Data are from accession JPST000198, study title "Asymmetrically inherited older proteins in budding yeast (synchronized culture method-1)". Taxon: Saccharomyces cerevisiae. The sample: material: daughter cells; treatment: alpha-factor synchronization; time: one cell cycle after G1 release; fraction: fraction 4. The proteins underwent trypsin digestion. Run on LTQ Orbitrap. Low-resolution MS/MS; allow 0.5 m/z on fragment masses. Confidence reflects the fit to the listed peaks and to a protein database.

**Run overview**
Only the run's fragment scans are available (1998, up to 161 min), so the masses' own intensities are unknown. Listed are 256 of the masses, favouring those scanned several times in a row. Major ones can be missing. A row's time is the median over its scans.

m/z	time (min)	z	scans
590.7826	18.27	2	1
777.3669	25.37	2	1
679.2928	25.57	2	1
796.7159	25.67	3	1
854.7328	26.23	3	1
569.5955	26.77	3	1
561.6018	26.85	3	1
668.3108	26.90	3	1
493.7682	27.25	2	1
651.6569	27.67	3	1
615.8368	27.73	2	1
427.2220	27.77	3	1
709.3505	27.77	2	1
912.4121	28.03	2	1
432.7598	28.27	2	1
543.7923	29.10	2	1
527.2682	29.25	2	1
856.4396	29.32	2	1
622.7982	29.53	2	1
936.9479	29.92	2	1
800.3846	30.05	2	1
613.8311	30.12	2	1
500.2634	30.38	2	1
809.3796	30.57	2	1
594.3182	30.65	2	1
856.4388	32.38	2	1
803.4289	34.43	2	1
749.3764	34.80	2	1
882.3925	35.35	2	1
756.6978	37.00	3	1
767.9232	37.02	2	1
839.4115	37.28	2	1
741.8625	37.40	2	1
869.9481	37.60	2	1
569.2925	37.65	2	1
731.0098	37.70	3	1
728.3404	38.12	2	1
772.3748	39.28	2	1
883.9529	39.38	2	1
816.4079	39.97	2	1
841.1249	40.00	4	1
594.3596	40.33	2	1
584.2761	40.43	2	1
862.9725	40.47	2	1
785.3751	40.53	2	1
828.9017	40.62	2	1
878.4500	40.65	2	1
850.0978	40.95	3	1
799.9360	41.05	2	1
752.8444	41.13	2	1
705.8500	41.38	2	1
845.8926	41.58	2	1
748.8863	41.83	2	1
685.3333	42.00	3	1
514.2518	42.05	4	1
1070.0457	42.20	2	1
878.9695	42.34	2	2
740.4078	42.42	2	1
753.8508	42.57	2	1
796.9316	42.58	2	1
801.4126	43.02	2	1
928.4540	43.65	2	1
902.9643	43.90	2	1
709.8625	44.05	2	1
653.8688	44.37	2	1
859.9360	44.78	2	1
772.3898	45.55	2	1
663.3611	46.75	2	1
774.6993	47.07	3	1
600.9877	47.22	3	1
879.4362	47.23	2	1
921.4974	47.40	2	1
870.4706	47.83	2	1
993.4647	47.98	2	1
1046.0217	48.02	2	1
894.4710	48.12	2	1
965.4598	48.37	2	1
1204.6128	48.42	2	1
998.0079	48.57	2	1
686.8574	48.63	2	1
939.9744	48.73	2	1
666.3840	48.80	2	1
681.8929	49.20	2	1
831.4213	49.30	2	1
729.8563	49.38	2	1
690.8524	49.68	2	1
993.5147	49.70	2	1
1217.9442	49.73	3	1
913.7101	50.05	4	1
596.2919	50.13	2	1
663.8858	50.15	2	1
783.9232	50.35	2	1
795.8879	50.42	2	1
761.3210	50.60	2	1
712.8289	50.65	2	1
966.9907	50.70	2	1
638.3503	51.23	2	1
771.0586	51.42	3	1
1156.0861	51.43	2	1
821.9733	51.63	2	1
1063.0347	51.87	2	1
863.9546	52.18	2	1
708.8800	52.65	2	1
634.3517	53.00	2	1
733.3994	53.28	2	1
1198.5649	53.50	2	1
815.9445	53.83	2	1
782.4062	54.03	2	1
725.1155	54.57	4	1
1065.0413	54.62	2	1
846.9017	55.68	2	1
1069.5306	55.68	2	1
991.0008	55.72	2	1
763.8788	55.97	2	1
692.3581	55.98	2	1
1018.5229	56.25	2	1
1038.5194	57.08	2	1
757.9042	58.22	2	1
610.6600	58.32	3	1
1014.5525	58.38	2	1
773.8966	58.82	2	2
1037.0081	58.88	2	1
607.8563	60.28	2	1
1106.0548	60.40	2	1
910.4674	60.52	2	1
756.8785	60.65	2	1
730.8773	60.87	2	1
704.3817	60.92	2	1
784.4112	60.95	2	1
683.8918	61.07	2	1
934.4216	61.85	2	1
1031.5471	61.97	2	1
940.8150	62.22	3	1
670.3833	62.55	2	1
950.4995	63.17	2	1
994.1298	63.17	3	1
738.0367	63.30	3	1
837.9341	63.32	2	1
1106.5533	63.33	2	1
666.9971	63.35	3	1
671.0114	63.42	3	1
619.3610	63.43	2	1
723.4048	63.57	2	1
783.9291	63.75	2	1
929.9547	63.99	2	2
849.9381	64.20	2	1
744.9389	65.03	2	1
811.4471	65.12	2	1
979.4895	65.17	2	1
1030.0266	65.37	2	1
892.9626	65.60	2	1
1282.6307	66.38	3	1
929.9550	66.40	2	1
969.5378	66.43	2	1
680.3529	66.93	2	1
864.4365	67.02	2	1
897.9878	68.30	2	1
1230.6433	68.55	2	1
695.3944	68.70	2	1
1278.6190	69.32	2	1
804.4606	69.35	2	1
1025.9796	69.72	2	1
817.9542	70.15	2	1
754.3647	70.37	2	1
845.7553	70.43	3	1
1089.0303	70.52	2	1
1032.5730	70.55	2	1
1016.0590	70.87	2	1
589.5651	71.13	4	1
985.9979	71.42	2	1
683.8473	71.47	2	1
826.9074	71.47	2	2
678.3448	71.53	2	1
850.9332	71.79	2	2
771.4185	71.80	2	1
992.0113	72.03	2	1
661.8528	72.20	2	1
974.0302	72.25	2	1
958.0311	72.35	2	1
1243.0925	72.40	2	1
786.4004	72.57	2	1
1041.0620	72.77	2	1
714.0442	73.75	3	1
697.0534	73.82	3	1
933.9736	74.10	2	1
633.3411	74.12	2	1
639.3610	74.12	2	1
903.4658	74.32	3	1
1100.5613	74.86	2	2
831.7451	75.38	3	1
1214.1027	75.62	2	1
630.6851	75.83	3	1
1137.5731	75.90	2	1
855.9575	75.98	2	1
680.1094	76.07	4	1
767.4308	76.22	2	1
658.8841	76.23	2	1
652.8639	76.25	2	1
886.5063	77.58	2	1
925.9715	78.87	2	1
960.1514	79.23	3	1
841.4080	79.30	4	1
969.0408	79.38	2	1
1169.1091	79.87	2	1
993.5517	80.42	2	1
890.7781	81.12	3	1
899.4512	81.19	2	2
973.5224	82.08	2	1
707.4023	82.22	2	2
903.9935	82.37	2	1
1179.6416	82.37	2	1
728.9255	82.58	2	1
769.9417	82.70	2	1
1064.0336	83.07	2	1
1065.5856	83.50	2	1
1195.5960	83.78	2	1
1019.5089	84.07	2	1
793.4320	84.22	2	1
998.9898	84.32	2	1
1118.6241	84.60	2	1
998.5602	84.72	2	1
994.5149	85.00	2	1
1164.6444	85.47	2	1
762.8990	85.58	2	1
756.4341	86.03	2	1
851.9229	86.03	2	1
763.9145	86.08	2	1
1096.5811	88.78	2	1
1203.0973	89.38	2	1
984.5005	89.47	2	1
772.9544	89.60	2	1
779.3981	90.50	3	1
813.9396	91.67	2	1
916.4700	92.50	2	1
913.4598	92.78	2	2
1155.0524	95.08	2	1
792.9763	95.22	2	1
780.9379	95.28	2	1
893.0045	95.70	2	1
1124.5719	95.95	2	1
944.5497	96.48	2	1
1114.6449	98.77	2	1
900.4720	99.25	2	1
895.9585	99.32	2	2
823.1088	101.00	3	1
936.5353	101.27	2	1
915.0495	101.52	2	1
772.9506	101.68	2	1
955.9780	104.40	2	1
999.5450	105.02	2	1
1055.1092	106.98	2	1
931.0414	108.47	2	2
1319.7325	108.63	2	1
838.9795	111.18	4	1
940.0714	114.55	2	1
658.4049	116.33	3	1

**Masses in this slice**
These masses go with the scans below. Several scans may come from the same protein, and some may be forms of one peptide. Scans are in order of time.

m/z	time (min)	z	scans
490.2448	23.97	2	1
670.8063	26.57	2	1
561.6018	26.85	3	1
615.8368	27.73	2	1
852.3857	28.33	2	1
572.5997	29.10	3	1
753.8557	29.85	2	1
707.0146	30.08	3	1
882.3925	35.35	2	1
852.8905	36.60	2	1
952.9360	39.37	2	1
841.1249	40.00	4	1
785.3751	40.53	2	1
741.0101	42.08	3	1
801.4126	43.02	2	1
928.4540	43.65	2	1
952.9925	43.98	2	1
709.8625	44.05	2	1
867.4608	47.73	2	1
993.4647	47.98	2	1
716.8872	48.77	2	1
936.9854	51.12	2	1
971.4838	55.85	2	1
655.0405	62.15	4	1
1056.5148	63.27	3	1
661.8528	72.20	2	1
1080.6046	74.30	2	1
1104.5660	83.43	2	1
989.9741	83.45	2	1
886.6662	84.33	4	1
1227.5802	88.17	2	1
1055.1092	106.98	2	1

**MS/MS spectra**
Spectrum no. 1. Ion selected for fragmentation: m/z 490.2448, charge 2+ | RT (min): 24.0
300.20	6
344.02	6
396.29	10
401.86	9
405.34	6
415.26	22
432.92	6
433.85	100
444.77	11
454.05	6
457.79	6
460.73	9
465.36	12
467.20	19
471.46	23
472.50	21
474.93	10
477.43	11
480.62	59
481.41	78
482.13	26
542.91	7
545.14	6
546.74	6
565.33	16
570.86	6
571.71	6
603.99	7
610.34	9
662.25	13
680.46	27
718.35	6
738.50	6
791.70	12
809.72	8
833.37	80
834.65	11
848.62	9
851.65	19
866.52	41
Ranked matches:
- IGEDRFDK (high)
Matched peaks:
300.20  b(3)
405.34  y(6)^2
415.26  b(4)
433.85  y(7)^2
481.41  prec-H2O^2
482.13  prec-NH3^2
565.33  y(4)
680.46  y(5)
718.35  b(6)
833.37  b(7)
866.52  y(7)

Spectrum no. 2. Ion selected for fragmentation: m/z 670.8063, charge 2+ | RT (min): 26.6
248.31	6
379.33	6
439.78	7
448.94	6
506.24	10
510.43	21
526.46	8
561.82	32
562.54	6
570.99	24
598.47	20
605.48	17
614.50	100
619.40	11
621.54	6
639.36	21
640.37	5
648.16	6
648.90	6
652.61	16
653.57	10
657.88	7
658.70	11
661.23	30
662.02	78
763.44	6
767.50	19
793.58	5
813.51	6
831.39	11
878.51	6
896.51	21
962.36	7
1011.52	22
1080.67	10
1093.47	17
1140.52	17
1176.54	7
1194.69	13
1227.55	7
Ranked matches:
- ISEDEKEMMTK (high)
Matched peaks:
248.31  y(2)
379.33  y(3)
439.78  y(7)-H2O^2
448.94  y(7)^2
506.24  y(8)^2
510.43  y(4)
561.82  y(9)-H2O^2
570.99  y(9)^2
605.48  y(10)-H2O^2
614.50  y(10)^2
639.36  y(5)
640.37  y(5) 13C
662.02  prec-H2O^2
767.50  y(6)
813.51  b(7)-H2O
831.39  b(7)
878.51  y(7)-H2O
896.51  y(7)
962.36  b(8)
1011.52  y(8)
1093.47  b(9)
1140.52  y(9)
1176.54  b(10)-H2O
1194.69  b(10)
1227.55  y(10)

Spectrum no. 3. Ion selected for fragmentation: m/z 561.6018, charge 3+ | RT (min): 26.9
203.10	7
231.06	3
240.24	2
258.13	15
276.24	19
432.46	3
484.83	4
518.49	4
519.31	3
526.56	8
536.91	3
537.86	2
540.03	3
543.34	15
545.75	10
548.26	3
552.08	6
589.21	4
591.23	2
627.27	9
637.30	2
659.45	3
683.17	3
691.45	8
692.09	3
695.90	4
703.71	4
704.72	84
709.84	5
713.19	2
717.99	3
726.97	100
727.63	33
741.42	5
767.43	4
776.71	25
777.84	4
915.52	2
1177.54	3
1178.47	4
Ranked matches:
- MVAEAEKFKEEDEK (high)
Matched peaks:
203.10  a(2)
231.06  b(2)
258.13  y(2)-H2O
276.24  y(2)
526.56  y(8)^2
591.23  y(9)^2
627.27  y(10)^2
691.45  y(11)^2
704.72  b(12)^2
717.99  y(12)-H2O^2
726.97  y(12)^2
741.42  b(7)-H2O
767.43  y(13)-H2O^2
776.71  y(13)^2

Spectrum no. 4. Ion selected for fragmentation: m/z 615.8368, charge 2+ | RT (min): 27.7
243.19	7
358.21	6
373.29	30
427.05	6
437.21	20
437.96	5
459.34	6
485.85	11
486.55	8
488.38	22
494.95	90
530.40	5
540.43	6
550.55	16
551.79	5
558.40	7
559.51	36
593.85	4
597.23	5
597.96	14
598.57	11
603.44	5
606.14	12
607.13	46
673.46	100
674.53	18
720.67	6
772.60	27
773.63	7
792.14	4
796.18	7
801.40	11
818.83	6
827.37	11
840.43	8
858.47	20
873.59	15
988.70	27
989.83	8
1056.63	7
Ranked matches:
- IEDTVGKDVVR (high)
Matched peaks:
243.19  b(2)
358.21  b(3)
373.29  y(3)
437.21  y(8)^2
459.34  b(4)
485.85  y(9)-H2O^2
488.38  y(4)
494.95  y(9)^2
530.40  a(5)
540.43  b(5)-H2O
550.55  y(10)-H2O^2
558.40  b(5)
559.51  y(10)^2
597.23  b(6)-H2O
607.13  prec-H2O^2
673.46  y(6)
674.53  y(6) 13C
772.60  y(7)
773.63  y(7) 13C
840.43  b(8)-H2O
858.47  b(8)
873.59  y(8)
988.70  y(9)
989.83  y(9) 13C
1056.63  b(10)

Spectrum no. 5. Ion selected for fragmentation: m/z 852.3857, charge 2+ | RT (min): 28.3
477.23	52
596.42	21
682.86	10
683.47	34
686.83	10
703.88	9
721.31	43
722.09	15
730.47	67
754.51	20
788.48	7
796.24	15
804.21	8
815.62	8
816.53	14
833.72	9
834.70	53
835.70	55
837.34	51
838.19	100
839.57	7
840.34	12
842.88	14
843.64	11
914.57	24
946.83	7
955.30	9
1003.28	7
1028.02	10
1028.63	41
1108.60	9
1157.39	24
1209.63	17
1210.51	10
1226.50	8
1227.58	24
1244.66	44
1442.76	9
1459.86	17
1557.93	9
Ranked matches:
- IMSQSENC(cam)ASLSQDK(+6) (high)
Matched peaks:
596.42  y(5)
683.47  y(6)
686.83  y(12)^2
730.47  y(13)^2
754.51  y(7)
796.24  y(14)^2
914.57  y(8)
1028.63  y(9)
1108.60  b(10)
1226.50  y(11)-H2O
1227.58  y(11)-NH3
1244.66  y(11)
1442.76  y(13)-NH3
1459.86  y(13)

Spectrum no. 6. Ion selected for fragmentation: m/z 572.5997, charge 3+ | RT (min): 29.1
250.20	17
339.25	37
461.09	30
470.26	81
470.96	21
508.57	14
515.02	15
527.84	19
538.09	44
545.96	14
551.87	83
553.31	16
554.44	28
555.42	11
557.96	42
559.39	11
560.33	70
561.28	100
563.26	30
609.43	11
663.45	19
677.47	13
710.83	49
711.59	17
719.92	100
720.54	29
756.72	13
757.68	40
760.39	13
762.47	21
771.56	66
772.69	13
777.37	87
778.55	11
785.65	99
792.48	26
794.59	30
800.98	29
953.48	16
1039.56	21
Ranked matches:
- NYIRDDFDTEKGDK (high)
Matched peaks:
250.20  a(2)
339.25  y(6)^2
470.26  y(8)^2
527.84  y(9)^2
559.39  y(5)-NH3
663.45  y(11)^2
677.47  y(6)
719.92  y(12)^2
760.39  b(6)-NH3
777.37  b(6)
778.55  b(6) 13C
785.65  b(13)^2
792.48  y(7)
1039.56  b(8)

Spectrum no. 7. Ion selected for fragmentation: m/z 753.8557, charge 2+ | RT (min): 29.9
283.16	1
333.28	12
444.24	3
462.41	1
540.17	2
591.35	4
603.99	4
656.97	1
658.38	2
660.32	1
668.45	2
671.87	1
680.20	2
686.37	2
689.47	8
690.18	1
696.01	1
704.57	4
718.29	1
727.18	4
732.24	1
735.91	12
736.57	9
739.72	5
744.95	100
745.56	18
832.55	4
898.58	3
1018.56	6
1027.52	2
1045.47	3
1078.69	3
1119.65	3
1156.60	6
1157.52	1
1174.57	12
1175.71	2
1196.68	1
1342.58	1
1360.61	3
Ranked matches:
- EGNSTGEKIEEWK (high)
Matched peaks:
283.16  b(3)-H2O
333.28  y(2)
444.24  y(3)-H2O
591.35  y(4)
603.99  y(10)^2
686.37  y(5)-H2O
689.47  y(12)^2
704.57  y(5)
744.95  prec-H2O^2
832.55  y(6)
898.58  b(9)-H2O
1018.56  y(8)
1027.52  b(10)-H2O
1045.47  b(10)
1119.65  y(9)
1156.60  b(11)-H2O
1174.57  b(11)
1175.71  b(11) 13C

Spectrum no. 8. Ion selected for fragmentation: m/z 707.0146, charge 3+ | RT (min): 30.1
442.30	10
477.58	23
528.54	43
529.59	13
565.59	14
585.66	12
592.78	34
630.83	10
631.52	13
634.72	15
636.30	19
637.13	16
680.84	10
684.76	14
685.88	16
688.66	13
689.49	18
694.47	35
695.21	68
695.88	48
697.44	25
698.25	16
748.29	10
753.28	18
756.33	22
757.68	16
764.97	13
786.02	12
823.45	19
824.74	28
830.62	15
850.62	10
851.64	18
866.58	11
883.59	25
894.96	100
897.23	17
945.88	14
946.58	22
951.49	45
Ranked matches: unknown

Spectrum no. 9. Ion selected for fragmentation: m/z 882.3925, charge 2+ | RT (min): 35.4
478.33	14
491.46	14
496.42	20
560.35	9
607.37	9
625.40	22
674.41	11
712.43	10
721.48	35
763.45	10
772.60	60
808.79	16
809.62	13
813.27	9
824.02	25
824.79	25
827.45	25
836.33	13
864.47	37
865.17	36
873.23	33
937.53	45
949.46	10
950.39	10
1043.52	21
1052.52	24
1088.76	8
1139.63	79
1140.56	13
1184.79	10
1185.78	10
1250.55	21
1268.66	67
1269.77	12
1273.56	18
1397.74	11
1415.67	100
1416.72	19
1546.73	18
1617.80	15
Ranked matches:
- GYKFESDTDTEC(cam)IAK (high)
Matched peaks:
478.33  b(4)-H2O
491.46  y(4)
496.42  b(4)
607.37  b(5)-H2O
625.40  b(5)
712.43  b(6)
721.48  y(6)
763.45  y(13)-H2O^2
772.60  y(13)^2
827.45  b(7)
836.33  y(7)
873.23  prec-H2O^2
937.53  y(8)
1043.52  b(9)
1052.52  y(9)
1139.63  y(10)
1140.56  y(10) 13C
1250.55  y(11)-H2O
1268.66  y(11)
1269.77  y(11) 13C
1273.56  b(11)
1397.74  y(12)-H2O
1415.67  y(12)
1416.72  y(12) 13C
1546.73  b(13)
1617.80  b(14)

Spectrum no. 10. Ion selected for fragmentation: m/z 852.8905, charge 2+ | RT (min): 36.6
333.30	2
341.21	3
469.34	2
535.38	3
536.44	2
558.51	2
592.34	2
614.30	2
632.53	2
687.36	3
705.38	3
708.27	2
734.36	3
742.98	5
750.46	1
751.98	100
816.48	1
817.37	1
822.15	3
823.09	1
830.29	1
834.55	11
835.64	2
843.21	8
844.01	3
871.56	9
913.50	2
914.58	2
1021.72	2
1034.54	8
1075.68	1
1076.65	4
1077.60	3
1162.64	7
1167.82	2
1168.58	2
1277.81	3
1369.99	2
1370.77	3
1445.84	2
Ranked matches:
- SDPQDKYPSEFYTK (high)
Matched peaks:
558.51  y(4)
687.36  y(5)
742.98  y(12)-H2O^2
751.98  y(12)^2
816.48  b(7)-H2O
834.55  b(7)
835.64  b(7) 13C
871.56  y(7)
913.50  b(8)-H2O
1034.54  y(8)
1162.64  y(9)

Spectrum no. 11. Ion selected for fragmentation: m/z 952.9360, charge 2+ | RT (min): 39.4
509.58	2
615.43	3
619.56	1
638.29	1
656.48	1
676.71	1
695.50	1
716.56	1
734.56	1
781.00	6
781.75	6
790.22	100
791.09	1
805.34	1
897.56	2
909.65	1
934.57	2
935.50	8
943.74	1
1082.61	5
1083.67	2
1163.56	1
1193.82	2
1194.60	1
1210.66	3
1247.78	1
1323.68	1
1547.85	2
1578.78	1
Ranked matches:
- YYPGTIQGQYDQTGEGK (fairly high)
Matched peaks:
781.00  y(15)-H2O^2
790.22  y(15)^2
1082.61  y(10)
1083.67  y(10) 13C
1193.82  y(11)-NH3
1210.66  y(11)

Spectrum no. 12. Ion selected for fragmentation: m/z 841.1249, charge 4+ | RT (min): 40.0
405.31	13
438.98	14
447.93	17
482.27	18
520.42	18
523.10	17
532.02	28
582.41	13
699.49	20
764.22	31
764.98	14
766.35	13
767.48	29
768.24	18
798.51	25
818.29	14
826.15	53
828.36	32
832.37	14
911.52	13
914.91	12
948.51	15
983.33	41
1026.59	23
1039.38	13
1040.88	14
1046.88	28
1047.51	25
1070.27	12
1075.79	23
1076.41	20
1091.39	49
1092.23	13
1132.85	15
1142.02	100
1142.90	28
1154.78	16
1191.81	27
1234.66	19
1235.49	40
Ranked matches:
- HSFQEHQSVTSETNTDEHIKDIYDDTER (high)
Matched peaks:
405.31  y(3)
447.93  b(7)^2
520.42  y(4)
766.35  b(6)
767.48  y(12)^2
798.51  y(6)
911.52  y(7)
914.91  b(16)^2
948.51  b(24)^3
983.33  y(16)^2
1026.59  y(8)
1046.88  y(26)^3
1047.51  y(17)^2
1075.79  y(27)^3
1091.39  y(18)^2
1132.85  y(19)-H2O^2
1154.78  y(9)
1234.66  y(21)^2

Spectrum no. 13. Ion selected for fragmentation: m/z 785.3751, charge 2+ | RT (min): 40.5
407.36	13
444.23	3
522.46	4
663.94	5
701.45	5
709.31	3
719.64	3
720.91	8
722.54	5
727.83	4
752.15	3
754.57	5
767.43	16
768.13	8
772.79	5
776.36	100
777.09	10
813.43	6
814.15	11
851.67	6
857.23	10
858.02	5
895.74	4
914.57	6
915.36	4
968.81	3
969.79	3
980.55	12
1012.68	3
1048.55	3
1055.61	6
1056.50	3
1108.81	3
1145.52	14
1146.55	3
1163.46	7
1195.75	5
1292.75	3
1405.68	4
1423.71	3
Ranked matches:
- ENMSKEETVDFIK (high)
Matched peaks:
407.36  y(3)
444.23  b(4)-H2O
522.46  y(4)
663.94  y(11)^2
701.45  b(6)-H2O
719.64  b(6)
720.91  y(12)^2
722.54  y(6)
776.36  prec-H2O^2
851.67  y(7)
980.55  y(8)
1048.55  b(9)
1108.81  y(9)
1145.52  b(10)-H2O
1163.46  b(10)
1195.75  y(10)
1292.75  b(11)-H2O
1405.68  b(12)-H2O

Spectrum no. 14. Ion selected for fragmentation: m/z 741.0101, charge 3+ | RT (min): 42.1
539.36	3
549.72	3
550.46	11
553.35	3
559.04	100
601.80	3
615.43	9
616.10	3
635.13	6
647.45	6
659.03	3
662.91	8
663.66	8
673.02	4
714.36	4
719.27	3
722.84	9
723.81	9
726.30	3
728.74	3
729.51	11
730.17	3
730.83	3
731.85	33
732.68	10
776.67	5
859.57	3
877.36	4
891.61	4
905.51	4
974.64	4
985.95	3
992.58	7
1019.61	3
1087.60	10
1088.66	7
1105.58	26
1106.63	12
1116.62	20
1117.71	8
Ranked matches:
- EKFAC(cam)QIDIPNEENNNASK (fairly high)
Matched peaks:
553.35  b(9)^2
559.04  y(10)^2
615.43  y(11)^2
647.45  y(6)
659.03  b(11)^2
673.02  y(12)^2
729.51  y(13)^2
859.57  b(7)-H2O
905.51  y(8)
992.58  b(8)
1019.61  y(9)
1087.60  b(9)-H2O
1105.58  b(9)
1106.63  b(9) 13C
1116.62  y(10)
1117.71  y(10) 13C

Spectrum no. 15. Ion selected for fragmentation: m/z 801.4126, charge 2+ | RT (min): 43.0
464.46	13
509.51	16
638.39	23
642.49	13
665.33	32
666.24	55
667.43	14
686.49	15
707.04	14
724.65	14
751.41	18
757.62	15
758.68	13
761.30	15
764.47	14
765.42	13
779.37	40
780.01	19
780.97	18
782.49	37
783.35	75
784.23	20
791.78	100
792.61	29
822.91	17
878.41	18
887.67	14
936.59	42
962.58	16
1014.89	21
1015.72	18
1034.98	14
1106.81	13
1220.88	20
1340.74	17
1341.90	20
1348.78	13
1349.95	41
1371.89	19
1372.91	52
Ranked matches:
- DHGEGGIIVGSALENK(+6) (fairly high)
Matched peaks:
509.51  y(4)
638.39  a(7)
666.24  b(7)
724.65  y(7)
751.41  a(8)
761.30  b(8)-H2O
779.37  b(8)
878.41  b(9)
936.59  y(9)
1106.81  y(11)
1349.95  y(14)

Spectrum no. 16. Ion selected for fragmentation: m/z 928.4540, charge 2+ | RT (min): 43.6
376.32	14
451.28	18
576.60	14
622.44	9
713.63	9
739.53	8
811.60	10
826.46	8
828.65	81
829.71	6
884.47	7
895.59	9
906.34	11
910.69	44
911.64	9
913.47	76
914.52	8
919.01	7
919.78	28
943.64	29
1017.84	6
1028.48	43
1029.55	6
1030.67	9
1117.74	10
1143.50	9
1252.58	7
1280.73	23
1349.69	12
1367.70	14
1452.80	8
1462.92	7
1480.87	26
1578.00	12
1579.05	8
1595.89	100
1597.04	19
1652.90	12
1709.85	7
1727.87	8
Ranked matches:
- RGTIATLDDSSYSIDGGK (high)
Matched peaks:
376.32  y(4)
576.60  y(6)
713.63  b(7)
739.53  y(7)
811.60  b(8)-NH3
826.46  y(8)
828.65  b(8)
829.71  b(8) 13C
895.59  y(9)-H2O
913.47  y(9)
914.52  y(9) 13C
919.78  prec-H2O^2
943.64  b(9)
1028.48  y(10)
1029.55  y(10) 13C
1030.67  b(10)
1117.74  b(11)
1143.50  y(11)
1252.58  a(12)
1280.73  b(12)
1349.69  b(13)-H2O
1367.70  b(13)
1452.80  a(14)
1462.92  b(14)-H2O
1480.87  b(14)
1578.00  b(15)-H2O
1579.05  b(15)-H2O 13C
1595.89  b(15)
1597.04  b(15) 13C
1652.90  b(16)
1709.85  b(17)

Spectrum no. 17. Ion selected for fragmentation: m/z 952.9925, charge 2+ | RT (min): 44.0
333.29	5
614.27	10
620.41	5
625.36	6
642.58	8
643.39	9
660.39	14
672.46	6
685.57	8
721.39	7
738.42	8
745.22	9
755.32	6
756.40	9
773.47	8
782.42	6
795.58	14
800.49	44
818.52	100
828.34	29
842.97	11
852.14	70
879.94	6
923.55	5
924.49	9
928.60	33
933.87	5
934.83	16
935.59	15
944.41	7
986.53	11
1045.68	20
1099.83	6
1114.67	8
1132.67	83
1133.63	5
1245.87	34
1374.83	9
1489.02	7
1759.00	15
Ranked matches:
- SDITNEISVKPTSSIADK (high)
Matched peaks:
333.29  y(3)
620.41  y(6)
643.39  b(6)-NH3 or b(12)^2
660.39  b(6)
721.39  y(7)
745.22  y(14)^2
755.32  b(7)-H2O
756.40  b(7)-NH3
773.47  b(7)
795.58  y(15)^2
800.49  y(8)-H2O
818.52  y(8)
842.97  y(16)-H2O^2
852.14  y(16)^2
879.94  b(17)^2
928.60  y(9)-H2O
1045.68  y(10)
1114.67  y(11)-H2O
1132.67  y(11)
1133.63  y(11) 13C
1245.87  y(12)
1374.83  y(13)
1489.02  y(14)
1759.00  b(17)

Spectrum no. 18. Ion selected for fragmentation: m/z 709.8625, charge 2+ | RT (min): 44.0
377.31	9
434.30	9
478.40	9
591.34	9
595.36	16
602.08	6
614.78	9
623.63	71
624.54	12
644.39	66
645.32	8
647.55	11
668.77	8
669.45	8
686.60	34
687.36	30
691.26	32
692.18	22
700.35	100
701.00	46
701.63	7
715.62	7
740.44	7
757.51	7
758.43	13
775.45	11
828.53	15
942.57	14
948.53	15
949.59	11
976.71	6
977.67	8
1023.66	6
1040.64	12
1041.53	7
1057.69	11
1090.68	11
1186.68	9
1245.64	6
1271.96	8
Ranked matches:
- MTEDNIAPITSVK (high)
Matched peaks:
434.30  y(4)
591.34  b(5)
644.39  y(6)
645.32  y(6) 13C
701.00  prec-H2O^2
701.63  prec-NH3^2
715.62  y(7)
757.51  b(7)-H2O
758.43  b(7)-NH3
775.45  b(7)
828.53  y(8)
942.57  y(9)
1040.64  y(10)-NH3
1041.53  y(10)-NH3 13C
1057.69  y(10)
1186.68  y(11)

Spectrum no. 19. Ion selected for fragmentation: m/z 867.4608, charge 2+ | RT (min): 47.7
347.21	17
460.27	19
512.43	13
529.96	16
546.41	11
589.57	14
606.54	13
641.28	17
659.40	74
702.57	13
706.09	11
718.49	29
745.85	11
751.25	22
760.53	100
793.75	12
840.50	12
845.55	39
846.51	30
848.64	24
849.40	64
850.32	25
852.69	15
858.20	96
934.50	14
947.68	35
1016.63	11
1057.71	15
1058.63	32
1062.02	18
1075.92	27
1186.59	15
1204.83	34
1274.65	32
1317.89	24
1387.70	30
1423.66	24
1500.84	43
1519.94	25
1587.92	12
Ranked matches:
- TISDLEQTKEEIISK (high)
Matched peaks:
347.21  y(3)
460.27  y(4)
512.43  b(5)-H2O
589.57  y(5)
641.28  b(6)-H2O
659.40  b(6)
718.49  y(6)
760.53  y(13)^2
858.20  prec-H2O^2
947.68  y(8)
1016.63  b(9)
1057.71  y(9)-H2O
1058.63  y(9)-NH3
1186.59  y(10)-H2O
1204.83  y(10)
1274.65  b(11)
1317.89  y(11)
1387.70  b(12)
1500.84  b(13)
1519.94  y(13)
1587.92  b(14)

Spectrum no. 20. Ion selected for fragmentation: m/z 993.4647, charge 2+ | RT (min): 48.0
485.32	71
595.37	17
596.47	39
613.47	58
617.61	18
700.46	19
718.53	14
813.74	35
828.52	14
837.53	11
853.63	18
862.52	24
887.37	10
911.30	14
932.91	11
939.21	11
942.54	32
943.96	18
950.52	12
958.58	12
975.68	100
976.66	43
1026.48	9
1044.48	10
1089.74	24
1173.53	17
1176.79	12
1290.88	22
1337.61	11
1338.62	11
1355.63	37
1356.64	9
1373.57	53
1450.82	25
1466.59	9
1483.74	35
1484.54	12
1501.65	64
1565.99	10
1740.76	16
Ranked matches:
- VYGTDC(cam)NSFETVQPAAVK (high)
Matched peaks:
485.32  y(5)
595.37  y(6)-H2O
596.47  y(6)-NH3
613.47  y(6)
813.74  y(8)
853.63  y(16)-H2O^2
862.52  y(16)^2
942.54  y(9)
943.96  y(17)^2
1026.48  b(9)-H2O
1044.48  b(9)
1089.74  y(10)
1173.53  b(10)
1176.79  y(11)
1290.88  y(12)
1355.63  b(12)-H2O
1373.57  b(12)
1450.82  y(13)
1483.74  b(13)-H2O
1484.54  b(13)-H2O 13C
1501.65  b(13)
1565.99  y(14)
1740.76  b(16)

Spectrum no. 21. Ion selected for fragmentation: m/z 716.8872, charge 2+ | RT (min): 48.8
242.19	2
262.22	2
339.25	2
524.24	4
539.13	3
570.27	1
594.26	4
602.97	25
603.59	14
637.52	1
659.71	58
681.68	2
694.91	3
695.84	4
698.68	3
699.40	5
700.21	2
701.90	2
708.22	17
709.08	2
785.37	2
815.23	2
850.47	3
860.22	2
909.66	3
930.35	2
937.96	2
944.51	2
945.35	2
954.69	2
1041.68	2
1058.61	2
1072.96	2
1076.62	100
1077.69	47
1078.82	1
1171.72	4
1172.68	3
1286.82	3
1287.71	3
Ranked matches:
- DLKPENVLYVDK (high)
Matched peaks:
262.22  y(2)
339.25  b(3)-H2O
524.24  y(4)
539.13  y(9)^2
602.97  y(10)^2
659.71  y(11)^2
708.22  prec-H2O^2
850.47  y(7)
909.66  b(8)
1058.61  y(9)-H2O
1076.62  y(9)
1077.69  y(9) 13C
1171.72  b(10)
1172.68  b(10) 13C
1286.82  b(11)
1287.71  b(11) 13C

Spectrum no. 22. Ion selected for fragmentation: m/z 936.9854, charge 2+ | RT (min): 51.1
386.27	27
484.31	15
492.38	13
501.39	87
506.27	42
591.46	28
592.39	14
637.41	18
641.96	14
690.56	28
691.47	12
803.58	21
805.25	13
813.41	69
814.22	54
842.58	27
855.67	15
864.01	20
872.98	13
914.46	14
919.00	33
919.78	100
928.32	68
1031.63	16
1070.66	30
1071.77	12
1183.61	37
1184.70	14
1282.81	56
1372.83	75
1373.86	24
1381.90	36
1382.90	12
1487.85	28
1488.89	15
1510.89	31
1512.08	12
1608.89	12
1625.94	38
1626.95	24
Ranked matches:
- RNDDKNVVEIVVEDTK (high)
Matched peaks:
386.27  b(3)
484.31  b(4)-NH3
492.38  y(4)
501.39  b(4)
591.46  y(5)
592.39  y(5) 13C
641.96  b(11)^2
690.56  y(6)
691.47  y(6) 13C
803.58  y(7)
842.58  b(7)
864.01  b(15)^2
928.32  prec-H2O^2
1031.63  y(9)
1070.66  b(9)
1071.77  b(9) 13C
1183.61  b(10)
1184.70  b(10) 13C
1282.81  b(11)
1372.83  y(12)
1373.86  y(12) 13C
1381.90  b(12)
1382.90  b(12) 13C
1487.85  y(13)
1488.89  y(13) 13C
1510.89  b(13)
1512.08  b(13) 13C
1608.89  b(14)-NH3
1625.94  b(14)
1626.95  b(14) 13C

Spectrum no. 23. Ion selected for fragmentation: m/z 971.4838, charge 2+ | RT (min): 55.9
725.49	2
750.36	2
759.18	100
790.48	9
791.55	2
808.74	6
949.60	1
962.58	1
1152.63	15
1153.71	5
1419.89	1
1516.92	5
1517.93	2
Ranked matches:
- YYVPPGIPTNDTSNLER(+6) (fairly high)
Matched peaks:
725.49  y(6)
759.18  y(14)^2
790.48  b(7)
791.55  b(7) 13C
808.74  y(15)^2
1152.63  y(10)
1153.71  y(10) 13C
1419.89  y(13)
1516.92  y(14)
1517.93  y(14) 13C

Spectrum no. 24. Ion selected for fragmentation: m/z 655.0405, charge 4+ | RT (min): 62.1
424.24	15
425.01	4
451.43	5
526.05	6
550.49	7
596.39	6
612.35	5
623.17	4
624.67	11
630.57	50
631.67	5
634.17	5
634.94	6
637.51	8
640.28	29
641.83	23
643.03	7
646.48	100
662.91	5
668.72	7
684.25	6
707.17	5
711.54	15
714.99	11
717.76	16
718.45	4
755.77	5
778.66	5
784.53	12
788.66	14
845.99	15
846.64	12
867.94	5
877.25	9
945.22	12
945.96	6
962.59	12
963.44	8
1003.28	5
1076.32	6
Ranked matches:
- EHSLFDPTDFDVDHDC(cam)HVIYR (high)
Matched peaks:
424.24  y(6)^2
451.43  y(3)
596.39  b(5)-H2O
630.57  y(15)^3
714.99  y(11)^2
717.76  y(17)^3
784.53  y(19)^3
788.66  y(12)^2
845.99  y(13)^2
945.22  y(15)^2
962.59  y(7)
963.44  y(7) 13C

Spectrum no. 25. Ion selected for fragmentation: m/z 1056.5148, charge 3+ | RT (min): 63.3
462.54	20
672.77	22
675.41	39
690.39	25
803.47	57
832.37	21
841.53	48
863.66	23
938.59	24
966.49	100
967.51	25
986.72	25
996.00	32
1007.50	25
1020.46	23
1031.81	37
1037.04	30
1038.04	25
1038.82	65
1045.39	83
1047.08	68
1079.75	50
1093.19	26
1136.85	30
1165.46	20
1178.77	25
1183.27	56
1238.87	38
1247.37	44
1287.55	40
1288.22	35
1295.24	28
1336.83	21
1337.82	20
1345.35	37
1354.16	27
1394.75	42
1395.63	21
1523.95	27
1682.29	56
Ranked matches:
- ESYVDKHPVVTFNQETDVIYQNVSAER (fairly high)
Matched peaks:
675.41  y(6)
803.47  y(7)
841.53  b(7)-H2O
966.49  y(8)
967.51  y(8) 13C
986.72  b(17)-H2O^2
1007.50  y(17)^2
1045.39  b(18)^2
1079.75  y(9)
1178.77  y(10)
1183.27  b(20)^2
1247.37  b(21)^2
1287.55  y(22)^2
1295.24  b(22)-H2O^2
1345.35  y(23)^2
1394.75  y(12)
1395.63  y(12) 13C
1523.95  y(13)

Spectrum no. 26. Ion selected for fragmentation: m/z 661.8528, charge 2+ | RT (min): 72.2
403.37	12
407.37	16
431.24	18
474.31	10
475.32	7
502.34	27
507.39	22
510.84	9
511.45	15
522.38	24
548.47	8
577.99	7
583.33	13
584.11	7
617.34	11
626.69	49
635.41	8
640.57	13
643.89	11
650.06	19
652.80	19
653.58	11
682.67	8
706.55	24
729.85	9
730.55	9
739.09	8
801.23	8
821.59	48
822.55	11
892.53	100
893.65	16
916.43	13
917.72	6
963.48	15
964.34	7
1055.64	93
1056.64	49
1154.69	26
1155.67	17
Ranked matches:
- APVYADAIDFIK (high)
Matched peaks:
403.37  a(4)
407.37  y(3)
431.24  b(4)
474.31  a(5)
502.34  b(5)
522.38  y(4)
577.99  y(10)^2
617.34  b(6)
626.69  y(11)^2
635.41  y(5)
652.80  prec-H2O^2
706.55  y(6)
821.59  y(7)
822.55  y(7) 13C
892.53  y(8)
893.65  y(8) 13C
916.43  b(9)
1055.64  y(9)
1056.64  y(9) 13C
1154.69  y(10)
1155.67  y(10) 13C

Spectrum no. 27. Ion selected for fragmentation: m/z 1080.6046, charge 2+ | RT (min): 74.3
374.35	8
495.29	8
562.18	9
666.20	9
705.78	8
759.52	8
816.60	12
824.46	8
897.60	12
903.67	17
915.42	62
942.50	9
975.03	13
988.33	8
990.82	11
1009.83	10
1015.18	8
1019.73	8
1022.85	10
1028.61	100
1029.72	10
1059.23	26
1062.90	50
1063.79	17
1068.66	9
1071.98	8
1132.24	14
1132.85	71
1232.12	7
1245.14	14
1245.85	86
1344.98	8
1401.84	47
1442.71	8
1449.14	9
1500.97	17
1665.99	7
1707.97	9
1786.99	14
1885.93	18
Ranked matches:
- VIC(cam)ASEVGVIPIENSLVVQK(+6) (fairly high)
Matched peaks:
759.52  b(7)
816.60  b(8)
897.60  b(9)-H2O
915.42  b(9)
1028.61  b(10)
1029.72  b(10) 13C
1132.85  y(10)
1245.85  y(11)
1344.98  y(12)
1401.84  y(13)
1500.97  y(14)

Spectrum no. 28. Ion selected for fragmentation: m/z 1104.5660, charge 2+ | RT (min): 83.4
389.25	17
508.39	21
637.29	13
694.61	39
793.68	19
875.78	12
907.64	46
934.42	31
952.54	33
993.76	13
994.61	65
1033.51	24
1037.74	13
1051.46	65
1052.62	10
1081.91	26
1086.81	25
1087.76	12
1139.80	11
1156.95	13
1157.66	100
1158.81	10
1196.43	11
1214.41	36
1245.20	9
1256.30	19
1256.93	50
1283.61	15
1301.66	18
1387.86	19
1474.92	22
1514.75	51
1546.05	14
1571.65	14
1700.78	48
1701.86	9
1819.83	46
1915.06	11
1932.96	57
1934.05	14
Ranked matches:
- IVSAYEASMVYSNVGELIEK(+6) (high)
Matched peaks:
508.39  y(4)
637.29  y(5)
694.61  y(6) or y(12)^2
793.68  y(7)
907.64  y(8)
934.42  b(9)-H2O
952.54  b(9)
994.61  y(9)
1033.51  b(10)-H2O
1051.46  b(10)
1052.62  b(10) 13C
1139.80  y(10)-H2O
1157.66  y(10)
1158.81  y(10) 13C
1196.43  b(11)-H2O
1214.41  b(11)
1256.93  y(11)
1283.61  b(12)-H2O
1301.66  b(12)
1387.86  y(12)
1474.92  y(13)
1514.75  b(14)
1546.05  y(14)
1571.65  b(15)
1700.78  b(16)
1701.86  b(16) 13C

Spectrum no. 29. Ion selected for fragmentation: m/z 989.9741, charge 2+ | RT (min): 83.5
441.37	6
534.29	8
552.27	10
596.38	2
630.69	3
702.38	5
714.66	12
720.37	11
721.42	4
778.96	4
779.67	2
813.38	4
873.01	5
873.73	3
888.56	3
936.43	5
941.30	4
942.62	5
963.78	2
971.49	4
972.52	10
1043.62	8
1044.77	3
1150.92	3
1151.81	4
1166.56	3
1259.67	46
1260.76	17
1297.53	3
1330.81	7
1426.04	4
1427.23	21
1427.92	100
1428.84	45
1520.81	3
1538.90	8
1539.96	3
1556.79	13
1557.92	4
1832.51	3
Ranked matches:
- SFGMEPAPLTEMQIYMK(+6) (fairly high)
Matched peaks:
534.29  b(5)-H2O
552.27  b(5)
702.38  b(7)-H2O
714.66  y(12)^2
720.37  b(7)
721.42  b(7) 13C
778.96  y(13)^2
873.01  y(15)^2
1259.67  y(10)
1260.76  y(10) 13C
1330.81  y(11)
1427.92  y(12)
1428.84  y(12) 13C
1538.90  y(13)-H2O
1539.96  y(13)-H2O 13C
1556.79  y(13)
1557.92  y(13) 13C

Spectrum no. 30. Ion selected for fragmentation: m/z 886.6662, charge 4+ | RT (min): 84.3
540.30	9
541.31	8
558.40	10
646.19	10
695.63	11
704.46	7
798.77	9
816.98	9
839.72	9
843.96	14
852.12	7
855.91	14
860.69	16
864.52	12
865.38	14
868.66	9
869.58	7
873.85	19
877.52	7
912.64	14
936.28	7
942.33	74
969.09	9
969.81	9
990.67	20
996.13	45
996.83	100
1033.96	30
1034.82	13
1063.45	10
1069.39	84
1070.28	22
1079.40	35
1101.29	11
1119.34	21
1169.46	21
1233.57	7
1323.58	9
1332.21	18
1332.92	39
Ranked matches:
- TAANSIYC(cam)PTQTVAELDLMSGILHC(cam)EDKDYK (fairly high)
Matched peaks:
540.30  b(6)-H2O or b(10)^2
558.40  b(6)
852.12  b(16)-H2O^2
912.64  y(15)^2
969.09  y(16)^2
996.13  y(25)^3
1033.96  y(17)^2 or y(26)^3
1069.39  y(18)^2
1079.40  b(10)
1169.46  y(20)^2 or b(22)^2
1233.57  y(21)^2
1332.21  y(23)^2

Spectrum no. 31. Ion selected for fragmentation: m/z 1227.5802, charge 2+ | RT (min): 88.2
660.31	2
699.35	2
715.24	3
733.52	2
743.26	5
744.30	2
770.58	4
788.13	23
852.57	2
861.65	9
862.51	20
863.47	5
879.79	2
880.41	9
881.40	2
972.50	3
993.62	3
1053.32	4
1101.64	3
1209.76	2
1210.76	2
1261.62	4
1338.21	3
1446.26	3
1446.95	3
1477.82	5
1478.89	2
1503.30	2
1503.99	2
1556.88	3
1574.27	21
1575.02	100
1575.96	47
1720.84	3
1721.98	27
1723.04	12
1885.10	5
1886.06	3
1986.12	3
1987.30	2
Ranked matches: unassigned

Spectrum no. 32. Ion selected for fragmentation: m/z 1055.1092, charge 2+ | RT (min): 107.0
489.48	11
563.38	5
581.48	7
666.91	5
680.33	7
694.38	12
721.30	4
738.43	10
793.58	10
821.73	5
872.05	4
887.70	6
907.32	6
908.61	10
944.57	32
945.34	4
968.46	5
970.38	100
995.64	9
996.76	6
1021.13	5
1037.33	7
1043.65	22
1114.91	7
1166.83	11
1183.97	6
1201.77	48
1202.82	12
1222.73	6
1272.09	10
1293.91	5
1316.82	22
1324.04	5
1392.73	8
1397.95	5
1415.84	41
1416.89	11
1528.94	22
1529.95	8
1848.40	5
Ranked matches:
- GIPVTLIVDSAVGAVIDKVDK (high)
Matched peaks:
489.48  y(4)
563.38  b(6)-H2O
581.48  b(6)
694.38  b(7)
793.58  b(8)
821.73  y(16)^2
872.05  y(17)^2
887.70  y(8)
908.61  b(9)
944.57  y(9)
970.38  y(19)^2
995.64  b(10)
996.76  b(10) 13C
1043.65  y(10)
1114.91  y(11)
1201.77  y(12)
1202.82  y(12) 13C
1222.73  b(13)
1293.91  b(14)
1316.82  y(13)
1392.73  b(15)
1397.95  y(14)-H2O
1415.84  y(14)
1416.89  y(14) 13C
1528.94  y(15)
1529.95  y(15) 13C

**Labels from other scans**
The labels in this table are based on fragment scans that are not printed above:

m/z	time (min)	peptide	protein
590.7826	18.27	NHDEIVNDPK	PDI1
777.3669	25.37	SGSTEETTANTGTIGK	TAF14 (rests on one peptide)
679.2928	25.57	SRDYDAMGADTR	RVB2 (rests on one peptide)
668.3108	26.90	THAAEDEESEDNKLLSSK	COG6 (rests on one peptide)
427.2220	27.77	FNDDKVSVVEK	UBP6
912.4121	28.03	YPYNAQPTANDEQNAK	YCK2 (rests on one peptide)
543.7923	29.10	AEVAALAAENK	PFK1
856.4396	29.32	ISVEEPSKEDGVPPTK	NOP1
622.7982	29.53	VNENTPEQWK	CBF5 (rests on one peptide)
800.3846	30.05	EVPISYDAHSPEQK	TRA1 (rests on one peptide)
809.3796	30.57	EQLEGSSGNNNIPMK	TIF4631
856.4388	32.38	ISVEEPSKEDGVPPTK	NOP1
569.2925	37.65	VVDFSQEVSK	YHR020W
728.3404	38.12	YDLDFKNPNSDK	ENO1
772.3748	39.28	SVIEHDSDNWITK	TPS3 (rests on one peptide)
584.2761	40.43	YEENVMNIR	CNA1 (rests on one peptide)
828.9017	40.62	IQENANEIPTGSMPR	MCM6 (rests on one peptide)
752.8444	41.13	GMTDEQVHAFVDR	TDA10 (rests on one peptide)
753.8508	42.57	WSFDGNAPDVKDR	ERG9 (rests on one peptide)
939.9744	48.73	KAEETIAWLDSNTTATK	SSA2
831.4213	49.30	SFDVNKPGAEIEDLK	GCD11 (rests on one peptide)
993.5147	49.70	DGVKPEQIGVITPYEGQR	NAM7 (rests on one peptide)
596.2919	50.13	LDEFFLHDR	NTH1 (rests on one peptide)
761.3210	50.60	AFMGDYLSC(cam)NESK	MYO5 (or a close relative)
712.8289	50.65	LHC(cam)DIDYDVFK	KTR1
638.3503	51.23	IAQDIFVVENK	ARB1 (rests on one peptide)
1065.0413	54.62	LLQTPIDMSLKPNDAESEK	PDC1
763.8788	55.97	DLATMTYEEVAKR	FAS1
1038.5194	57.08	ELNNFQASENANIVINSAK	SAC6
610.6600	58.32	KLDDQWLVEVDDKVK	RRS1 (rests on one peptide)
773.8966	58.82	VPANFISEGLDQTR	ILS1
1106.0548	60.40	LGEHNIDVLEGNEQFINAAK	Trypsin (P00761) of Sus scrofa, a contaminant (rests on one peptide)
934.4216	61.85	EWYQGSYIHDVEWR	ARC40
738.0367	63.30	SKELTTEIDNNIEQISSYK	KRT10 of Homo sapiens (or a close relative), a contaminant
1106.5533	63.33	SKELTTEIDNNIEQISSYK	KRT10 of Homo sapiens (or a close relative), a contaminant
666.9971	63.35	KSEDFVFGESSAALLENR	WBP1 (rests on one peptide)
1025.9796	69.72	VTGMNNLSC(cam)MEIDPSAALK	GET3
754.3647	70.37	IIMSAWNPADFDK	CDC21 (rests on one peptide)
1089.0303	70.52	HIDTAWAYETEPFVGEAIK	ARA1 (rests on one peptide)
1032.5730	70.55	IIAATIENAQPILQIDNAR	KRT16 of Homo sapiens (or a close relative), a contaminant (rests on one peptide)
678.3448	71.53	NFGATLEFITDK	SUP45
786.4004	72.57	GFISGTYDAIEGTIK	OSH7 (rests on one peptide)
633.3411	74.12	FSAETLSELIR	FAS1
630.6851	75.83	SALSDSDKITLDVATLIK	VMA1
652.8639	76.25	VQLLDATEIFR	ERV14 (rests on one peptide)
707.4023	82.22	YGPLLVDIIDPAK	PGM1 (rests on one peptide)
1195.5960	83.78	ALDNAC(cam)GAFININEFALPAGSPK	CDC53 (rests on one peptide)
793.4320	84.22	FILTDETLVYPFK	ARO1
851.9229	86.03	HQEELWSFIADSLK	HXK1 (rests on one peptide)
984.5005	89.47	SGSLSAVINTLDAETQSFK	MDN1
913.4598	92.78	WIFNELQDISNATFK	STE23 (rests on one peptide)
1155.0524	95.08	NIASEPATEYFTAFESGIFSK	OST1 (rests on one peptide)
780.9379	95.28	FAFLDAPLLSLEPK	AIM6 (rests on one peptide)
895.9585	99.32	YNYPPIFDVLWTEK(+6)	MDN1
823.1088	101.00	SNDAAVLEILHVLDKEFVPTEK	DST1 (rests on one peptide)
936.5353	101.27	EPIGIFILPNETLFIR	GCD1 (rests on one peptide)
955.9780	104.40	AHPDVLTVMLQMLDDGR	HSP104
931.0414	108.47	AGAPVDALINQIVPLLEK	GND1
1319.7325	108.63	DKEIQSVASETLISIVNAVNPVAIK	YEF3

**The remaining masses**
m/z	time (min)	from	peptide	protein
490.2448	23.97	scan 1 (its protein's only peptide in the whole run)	IGEDRFDK	DDR48 (rests on one peptide)
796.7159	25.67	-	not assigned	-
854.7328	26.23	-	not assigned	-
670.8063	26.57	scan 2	ISEDEKEMMTK	NEW1
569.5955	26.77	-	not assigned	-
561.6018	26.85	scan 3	MVAEAEKFKEEDEK	SSA2 (or a close relative)
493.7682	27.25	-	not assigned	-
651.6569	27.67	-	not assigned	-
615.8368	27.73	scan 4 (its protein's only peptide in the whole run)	IEDTVGKDVVR	EMI2 (rests on one peptide)
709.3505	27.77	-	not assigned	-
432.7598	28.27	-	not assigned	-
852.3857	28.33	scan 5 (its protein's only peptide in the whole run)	IMSQSENC(cam)ASLSQDK(+6)	UTP20 (rests on one peptide)
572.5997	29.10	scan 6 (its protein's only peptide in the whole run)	NYIRDDFDTEKGDK	ALG1 (rests on one peptide)
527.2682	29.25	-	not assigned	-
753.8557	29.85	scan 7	EGNSTGEKIEEWK	NEW1
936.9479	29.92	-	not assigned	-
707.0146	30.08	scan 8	not assigned	-
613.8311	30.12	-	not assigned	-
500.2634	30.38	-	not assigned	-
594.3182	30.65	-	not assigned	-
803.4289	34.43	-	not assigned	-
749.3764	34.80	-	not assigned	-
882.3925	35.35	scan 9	GYKFESDTDTEC(cam)IAK	GFA1
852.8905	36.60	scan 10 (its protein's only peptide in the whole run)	SDPQDKYPSEFYTK	UTP21 (rests on one peptide)
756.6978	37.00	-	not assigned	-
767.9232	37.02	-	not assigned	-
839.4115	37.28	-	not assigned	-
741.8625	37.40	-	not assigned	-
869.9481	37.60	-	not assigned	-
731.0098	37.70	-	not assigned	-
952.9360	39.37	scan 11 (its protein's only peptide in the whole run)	YYPGTIQGQYDQTGEGK	HDA1 (rests on one peptide)
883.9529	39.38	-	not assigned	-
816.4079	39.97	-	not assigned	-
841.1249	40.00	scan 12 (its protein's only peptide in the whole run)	HSFQEHQSVTSETNTDEHIKDIYDDTER	EBP2 (rests on one peptide)
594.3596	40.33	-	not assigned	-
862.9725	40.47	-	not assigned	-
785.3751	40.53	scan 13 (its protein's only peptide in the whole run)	ENMSKEETVDFIK	PRE3 (rests on one peptide)
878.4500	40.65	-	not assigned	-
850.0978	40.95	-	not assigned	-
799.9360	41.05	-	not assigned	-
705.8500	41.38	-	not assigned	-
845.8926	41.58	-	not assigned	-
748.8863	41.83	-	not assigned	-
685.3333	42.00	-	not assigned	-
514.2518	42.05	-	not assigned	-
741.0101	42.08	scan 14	EKFAC(cam)QIDIPNEENNNASK	SCP160
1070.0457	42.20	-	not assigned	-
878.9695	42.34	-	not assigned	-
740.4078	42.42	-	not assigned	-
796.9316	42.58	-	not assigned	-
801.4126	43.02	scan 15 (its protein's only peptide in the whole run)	DHGEGGIIVGSALENK(+6)	URA5 (rests on one peptide)
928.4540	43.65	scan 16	RGTIATLDDSSYSIDGGK	GLT1
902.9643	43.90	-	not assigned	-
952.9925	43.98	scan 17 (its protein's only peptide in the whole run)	SDITNEISVKPTSSIADK	SPA2 (rests on one peptide)
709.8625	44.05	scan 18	MTEDNIAPITSVK	INO1
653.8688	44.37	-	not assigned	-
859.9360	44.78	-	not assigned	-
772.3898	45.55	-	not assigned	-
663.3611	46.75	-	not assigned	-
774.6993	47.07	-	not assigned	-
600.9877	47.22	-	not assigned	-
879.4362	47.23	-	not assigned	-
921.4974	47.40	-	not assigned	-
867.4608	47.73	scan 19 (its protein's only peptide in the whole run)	TISDLEQTKEEIISK	USO1 (rests on one peptide)
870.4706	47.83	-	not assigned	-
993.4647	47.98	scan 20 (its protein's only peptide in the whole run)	VYGTDC(cam)NSFETVQPAAVK	SCW11 (rests on one peptide)
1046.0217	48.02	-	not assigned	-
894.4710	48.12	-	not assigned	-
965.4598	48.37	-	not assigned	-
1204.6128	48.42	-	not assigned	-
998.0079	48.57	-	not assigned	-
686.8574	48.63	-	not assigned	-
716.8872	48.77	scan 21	DLKPENVLYVDK	CMK2
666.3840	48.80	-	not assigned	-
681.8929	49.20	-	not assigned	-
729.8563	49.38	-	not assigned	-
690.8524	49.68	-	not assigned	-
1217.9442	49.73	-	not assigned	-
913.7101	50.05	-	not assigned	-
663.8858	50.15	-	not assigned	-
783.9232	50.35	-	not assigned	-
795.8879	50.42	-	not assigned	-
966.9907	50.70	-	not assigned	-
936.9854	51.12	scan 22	RNDDKNVVEIVVEDTK	LPD1
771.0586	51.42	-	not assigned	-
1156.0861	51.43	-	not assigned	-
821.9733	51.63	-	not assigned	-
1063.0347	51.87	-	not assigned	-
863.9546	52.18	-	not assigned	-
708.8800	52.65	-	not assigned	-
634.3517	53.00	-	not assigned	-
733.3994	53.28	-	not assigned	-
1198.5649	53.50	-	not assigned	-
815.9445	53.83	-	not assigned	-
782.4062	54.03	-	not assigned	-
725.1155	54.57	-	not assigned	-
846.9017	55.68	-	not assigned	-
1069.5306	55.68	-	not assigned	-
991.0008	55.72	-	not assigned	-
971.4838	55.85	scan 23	YYVPPGIPTNDTSNLER(+6)	BBC1
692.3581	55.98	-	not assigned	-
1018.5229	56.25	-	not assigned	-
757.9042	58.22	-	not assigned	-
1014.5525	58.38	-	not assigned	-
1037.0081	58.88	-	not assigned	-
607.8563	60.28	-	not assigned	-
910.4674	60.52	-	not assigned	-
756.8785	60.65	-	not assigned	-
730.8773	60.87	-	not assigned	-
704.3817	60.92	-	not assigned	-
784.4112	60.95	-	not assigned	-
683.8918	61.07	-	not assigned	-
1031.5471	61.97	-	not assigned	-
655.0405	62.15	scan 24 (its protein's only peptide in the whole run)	EHSLFDPTDFDVDHDC(cam)HVIYR	YKL100C (rests on one peptide)
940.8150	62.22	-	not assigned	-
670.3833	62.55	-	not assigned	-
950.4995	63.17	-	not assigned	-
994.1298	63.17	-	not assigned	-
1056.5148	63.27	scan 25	ESYVDKHPVVTFNQETDVIYQNVSAER	YMR099C
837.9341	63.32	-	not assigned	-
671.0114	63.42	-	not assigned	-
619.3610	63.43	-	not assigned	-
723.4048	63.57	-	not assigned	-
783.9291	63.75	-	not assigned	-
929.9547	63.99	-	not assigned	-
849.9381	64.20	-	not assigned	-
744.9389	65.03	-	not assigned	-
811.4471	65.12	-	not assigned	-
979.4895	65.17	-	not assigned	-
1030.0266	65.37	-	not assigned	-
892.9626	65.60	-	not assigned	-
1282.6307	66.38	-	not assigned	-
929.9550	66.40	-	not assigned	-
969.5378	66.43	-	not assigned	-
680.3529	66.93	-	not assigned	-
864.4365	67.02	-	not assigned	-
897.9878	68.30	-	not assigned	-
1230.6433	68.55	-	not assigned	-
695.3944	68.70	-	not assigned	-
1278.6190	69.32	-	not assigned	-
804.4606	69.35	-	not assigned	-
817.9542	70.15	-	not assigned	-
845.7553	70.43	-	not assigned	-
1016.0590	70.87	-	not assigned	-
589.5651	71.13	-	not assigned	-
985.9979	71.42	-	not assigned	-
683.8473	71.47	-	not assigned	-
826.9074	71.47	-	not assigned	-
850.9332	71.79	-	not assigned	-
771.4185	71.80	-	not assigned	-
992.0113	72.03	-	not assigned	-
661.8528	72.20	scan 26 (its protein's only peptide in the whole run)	APVYADAIDFIK	UTR4 (rests on one peptide)
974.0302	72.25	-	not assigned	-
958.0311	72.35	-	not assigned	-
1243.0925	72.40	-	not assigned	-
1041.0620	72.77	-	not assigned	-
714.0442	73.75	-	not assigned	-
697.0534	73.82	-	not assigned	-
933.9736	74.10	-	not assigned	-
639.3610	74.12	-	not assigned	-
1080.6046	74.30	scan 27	VIC(cam)ASEVGVIPIENSLVVQK(+6)	GLT1
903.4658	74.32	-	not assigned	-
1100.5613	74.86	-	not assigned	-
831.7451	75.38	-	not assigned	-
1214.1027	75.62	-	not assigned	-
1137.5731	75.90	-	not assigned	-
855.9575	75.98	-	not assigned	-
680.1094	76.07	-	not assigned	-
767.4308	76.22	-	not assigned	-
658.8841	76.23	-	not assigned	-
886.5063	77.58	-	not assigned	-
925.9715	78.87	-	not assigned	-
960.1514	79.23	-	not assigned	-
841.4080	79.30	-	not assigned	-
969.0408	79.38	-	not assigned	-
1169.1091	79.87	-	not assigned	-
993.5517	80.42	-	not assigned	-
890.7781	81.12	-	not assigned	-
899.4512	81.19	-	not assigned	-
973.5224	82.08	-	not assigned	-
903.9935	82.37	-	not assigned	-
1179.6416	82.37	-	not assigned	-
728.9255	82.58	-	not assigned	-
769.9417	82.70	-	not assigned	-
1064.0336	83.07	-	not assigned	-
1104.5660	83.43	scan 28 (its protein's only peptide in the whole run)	IVSAYEASMVYSNVGELIEK(+6)	RRP4 (rests on one peptide)
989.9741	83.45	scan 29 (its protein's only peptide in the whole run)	SFGMEPAPLTEMQIYMK(+6)	IKI3 (rests on one peptide)
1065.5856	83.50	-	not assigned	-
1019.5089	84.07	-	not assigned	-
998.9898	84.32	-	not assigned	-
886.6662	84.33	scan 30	TAANSIYC(cam)PTQTVAELDLMSGILHC(cam)EDKDYK	RPN6
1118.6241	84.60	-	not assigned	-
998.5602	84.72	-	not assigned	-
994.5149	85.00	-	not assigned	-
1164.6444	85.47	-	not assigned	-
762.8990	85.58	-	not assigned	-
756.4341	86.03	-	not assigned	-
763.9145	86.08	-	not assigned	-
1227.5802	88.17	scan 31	not assigned	-
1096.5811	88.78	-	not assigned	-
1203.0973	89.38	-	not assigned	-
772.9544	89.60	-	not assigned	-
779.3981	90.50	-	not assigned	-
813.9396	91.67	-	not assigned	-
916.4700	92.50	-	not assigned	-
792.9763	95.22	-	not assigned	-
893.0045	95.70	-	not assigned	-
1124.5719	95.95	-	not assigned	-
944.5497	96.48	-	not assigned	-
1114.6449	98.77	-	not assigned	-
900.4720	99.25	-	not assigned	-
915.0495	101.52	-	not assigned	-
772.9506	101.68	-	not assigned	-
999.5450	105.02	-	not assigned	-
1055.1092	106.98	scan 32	GIPVTLIVDSAVGAVIDKVDK	GCN3
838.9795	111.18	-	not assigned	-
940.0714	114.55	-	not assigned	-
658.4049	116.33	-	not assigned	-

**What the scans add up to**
- Scans 2 and 7: 2 peptides of [NU+] prion formation protein 1 (NEW1, Q08972). These scans cover residues 171-183 and 921-931 of its 1196 residues.
- Scans 16 and 27: 2 peptides of Glutamate synthase [NADH] (GLT1, Q12680). These scans cover residues 422-441 and 2068-2085 of its 2145 residues.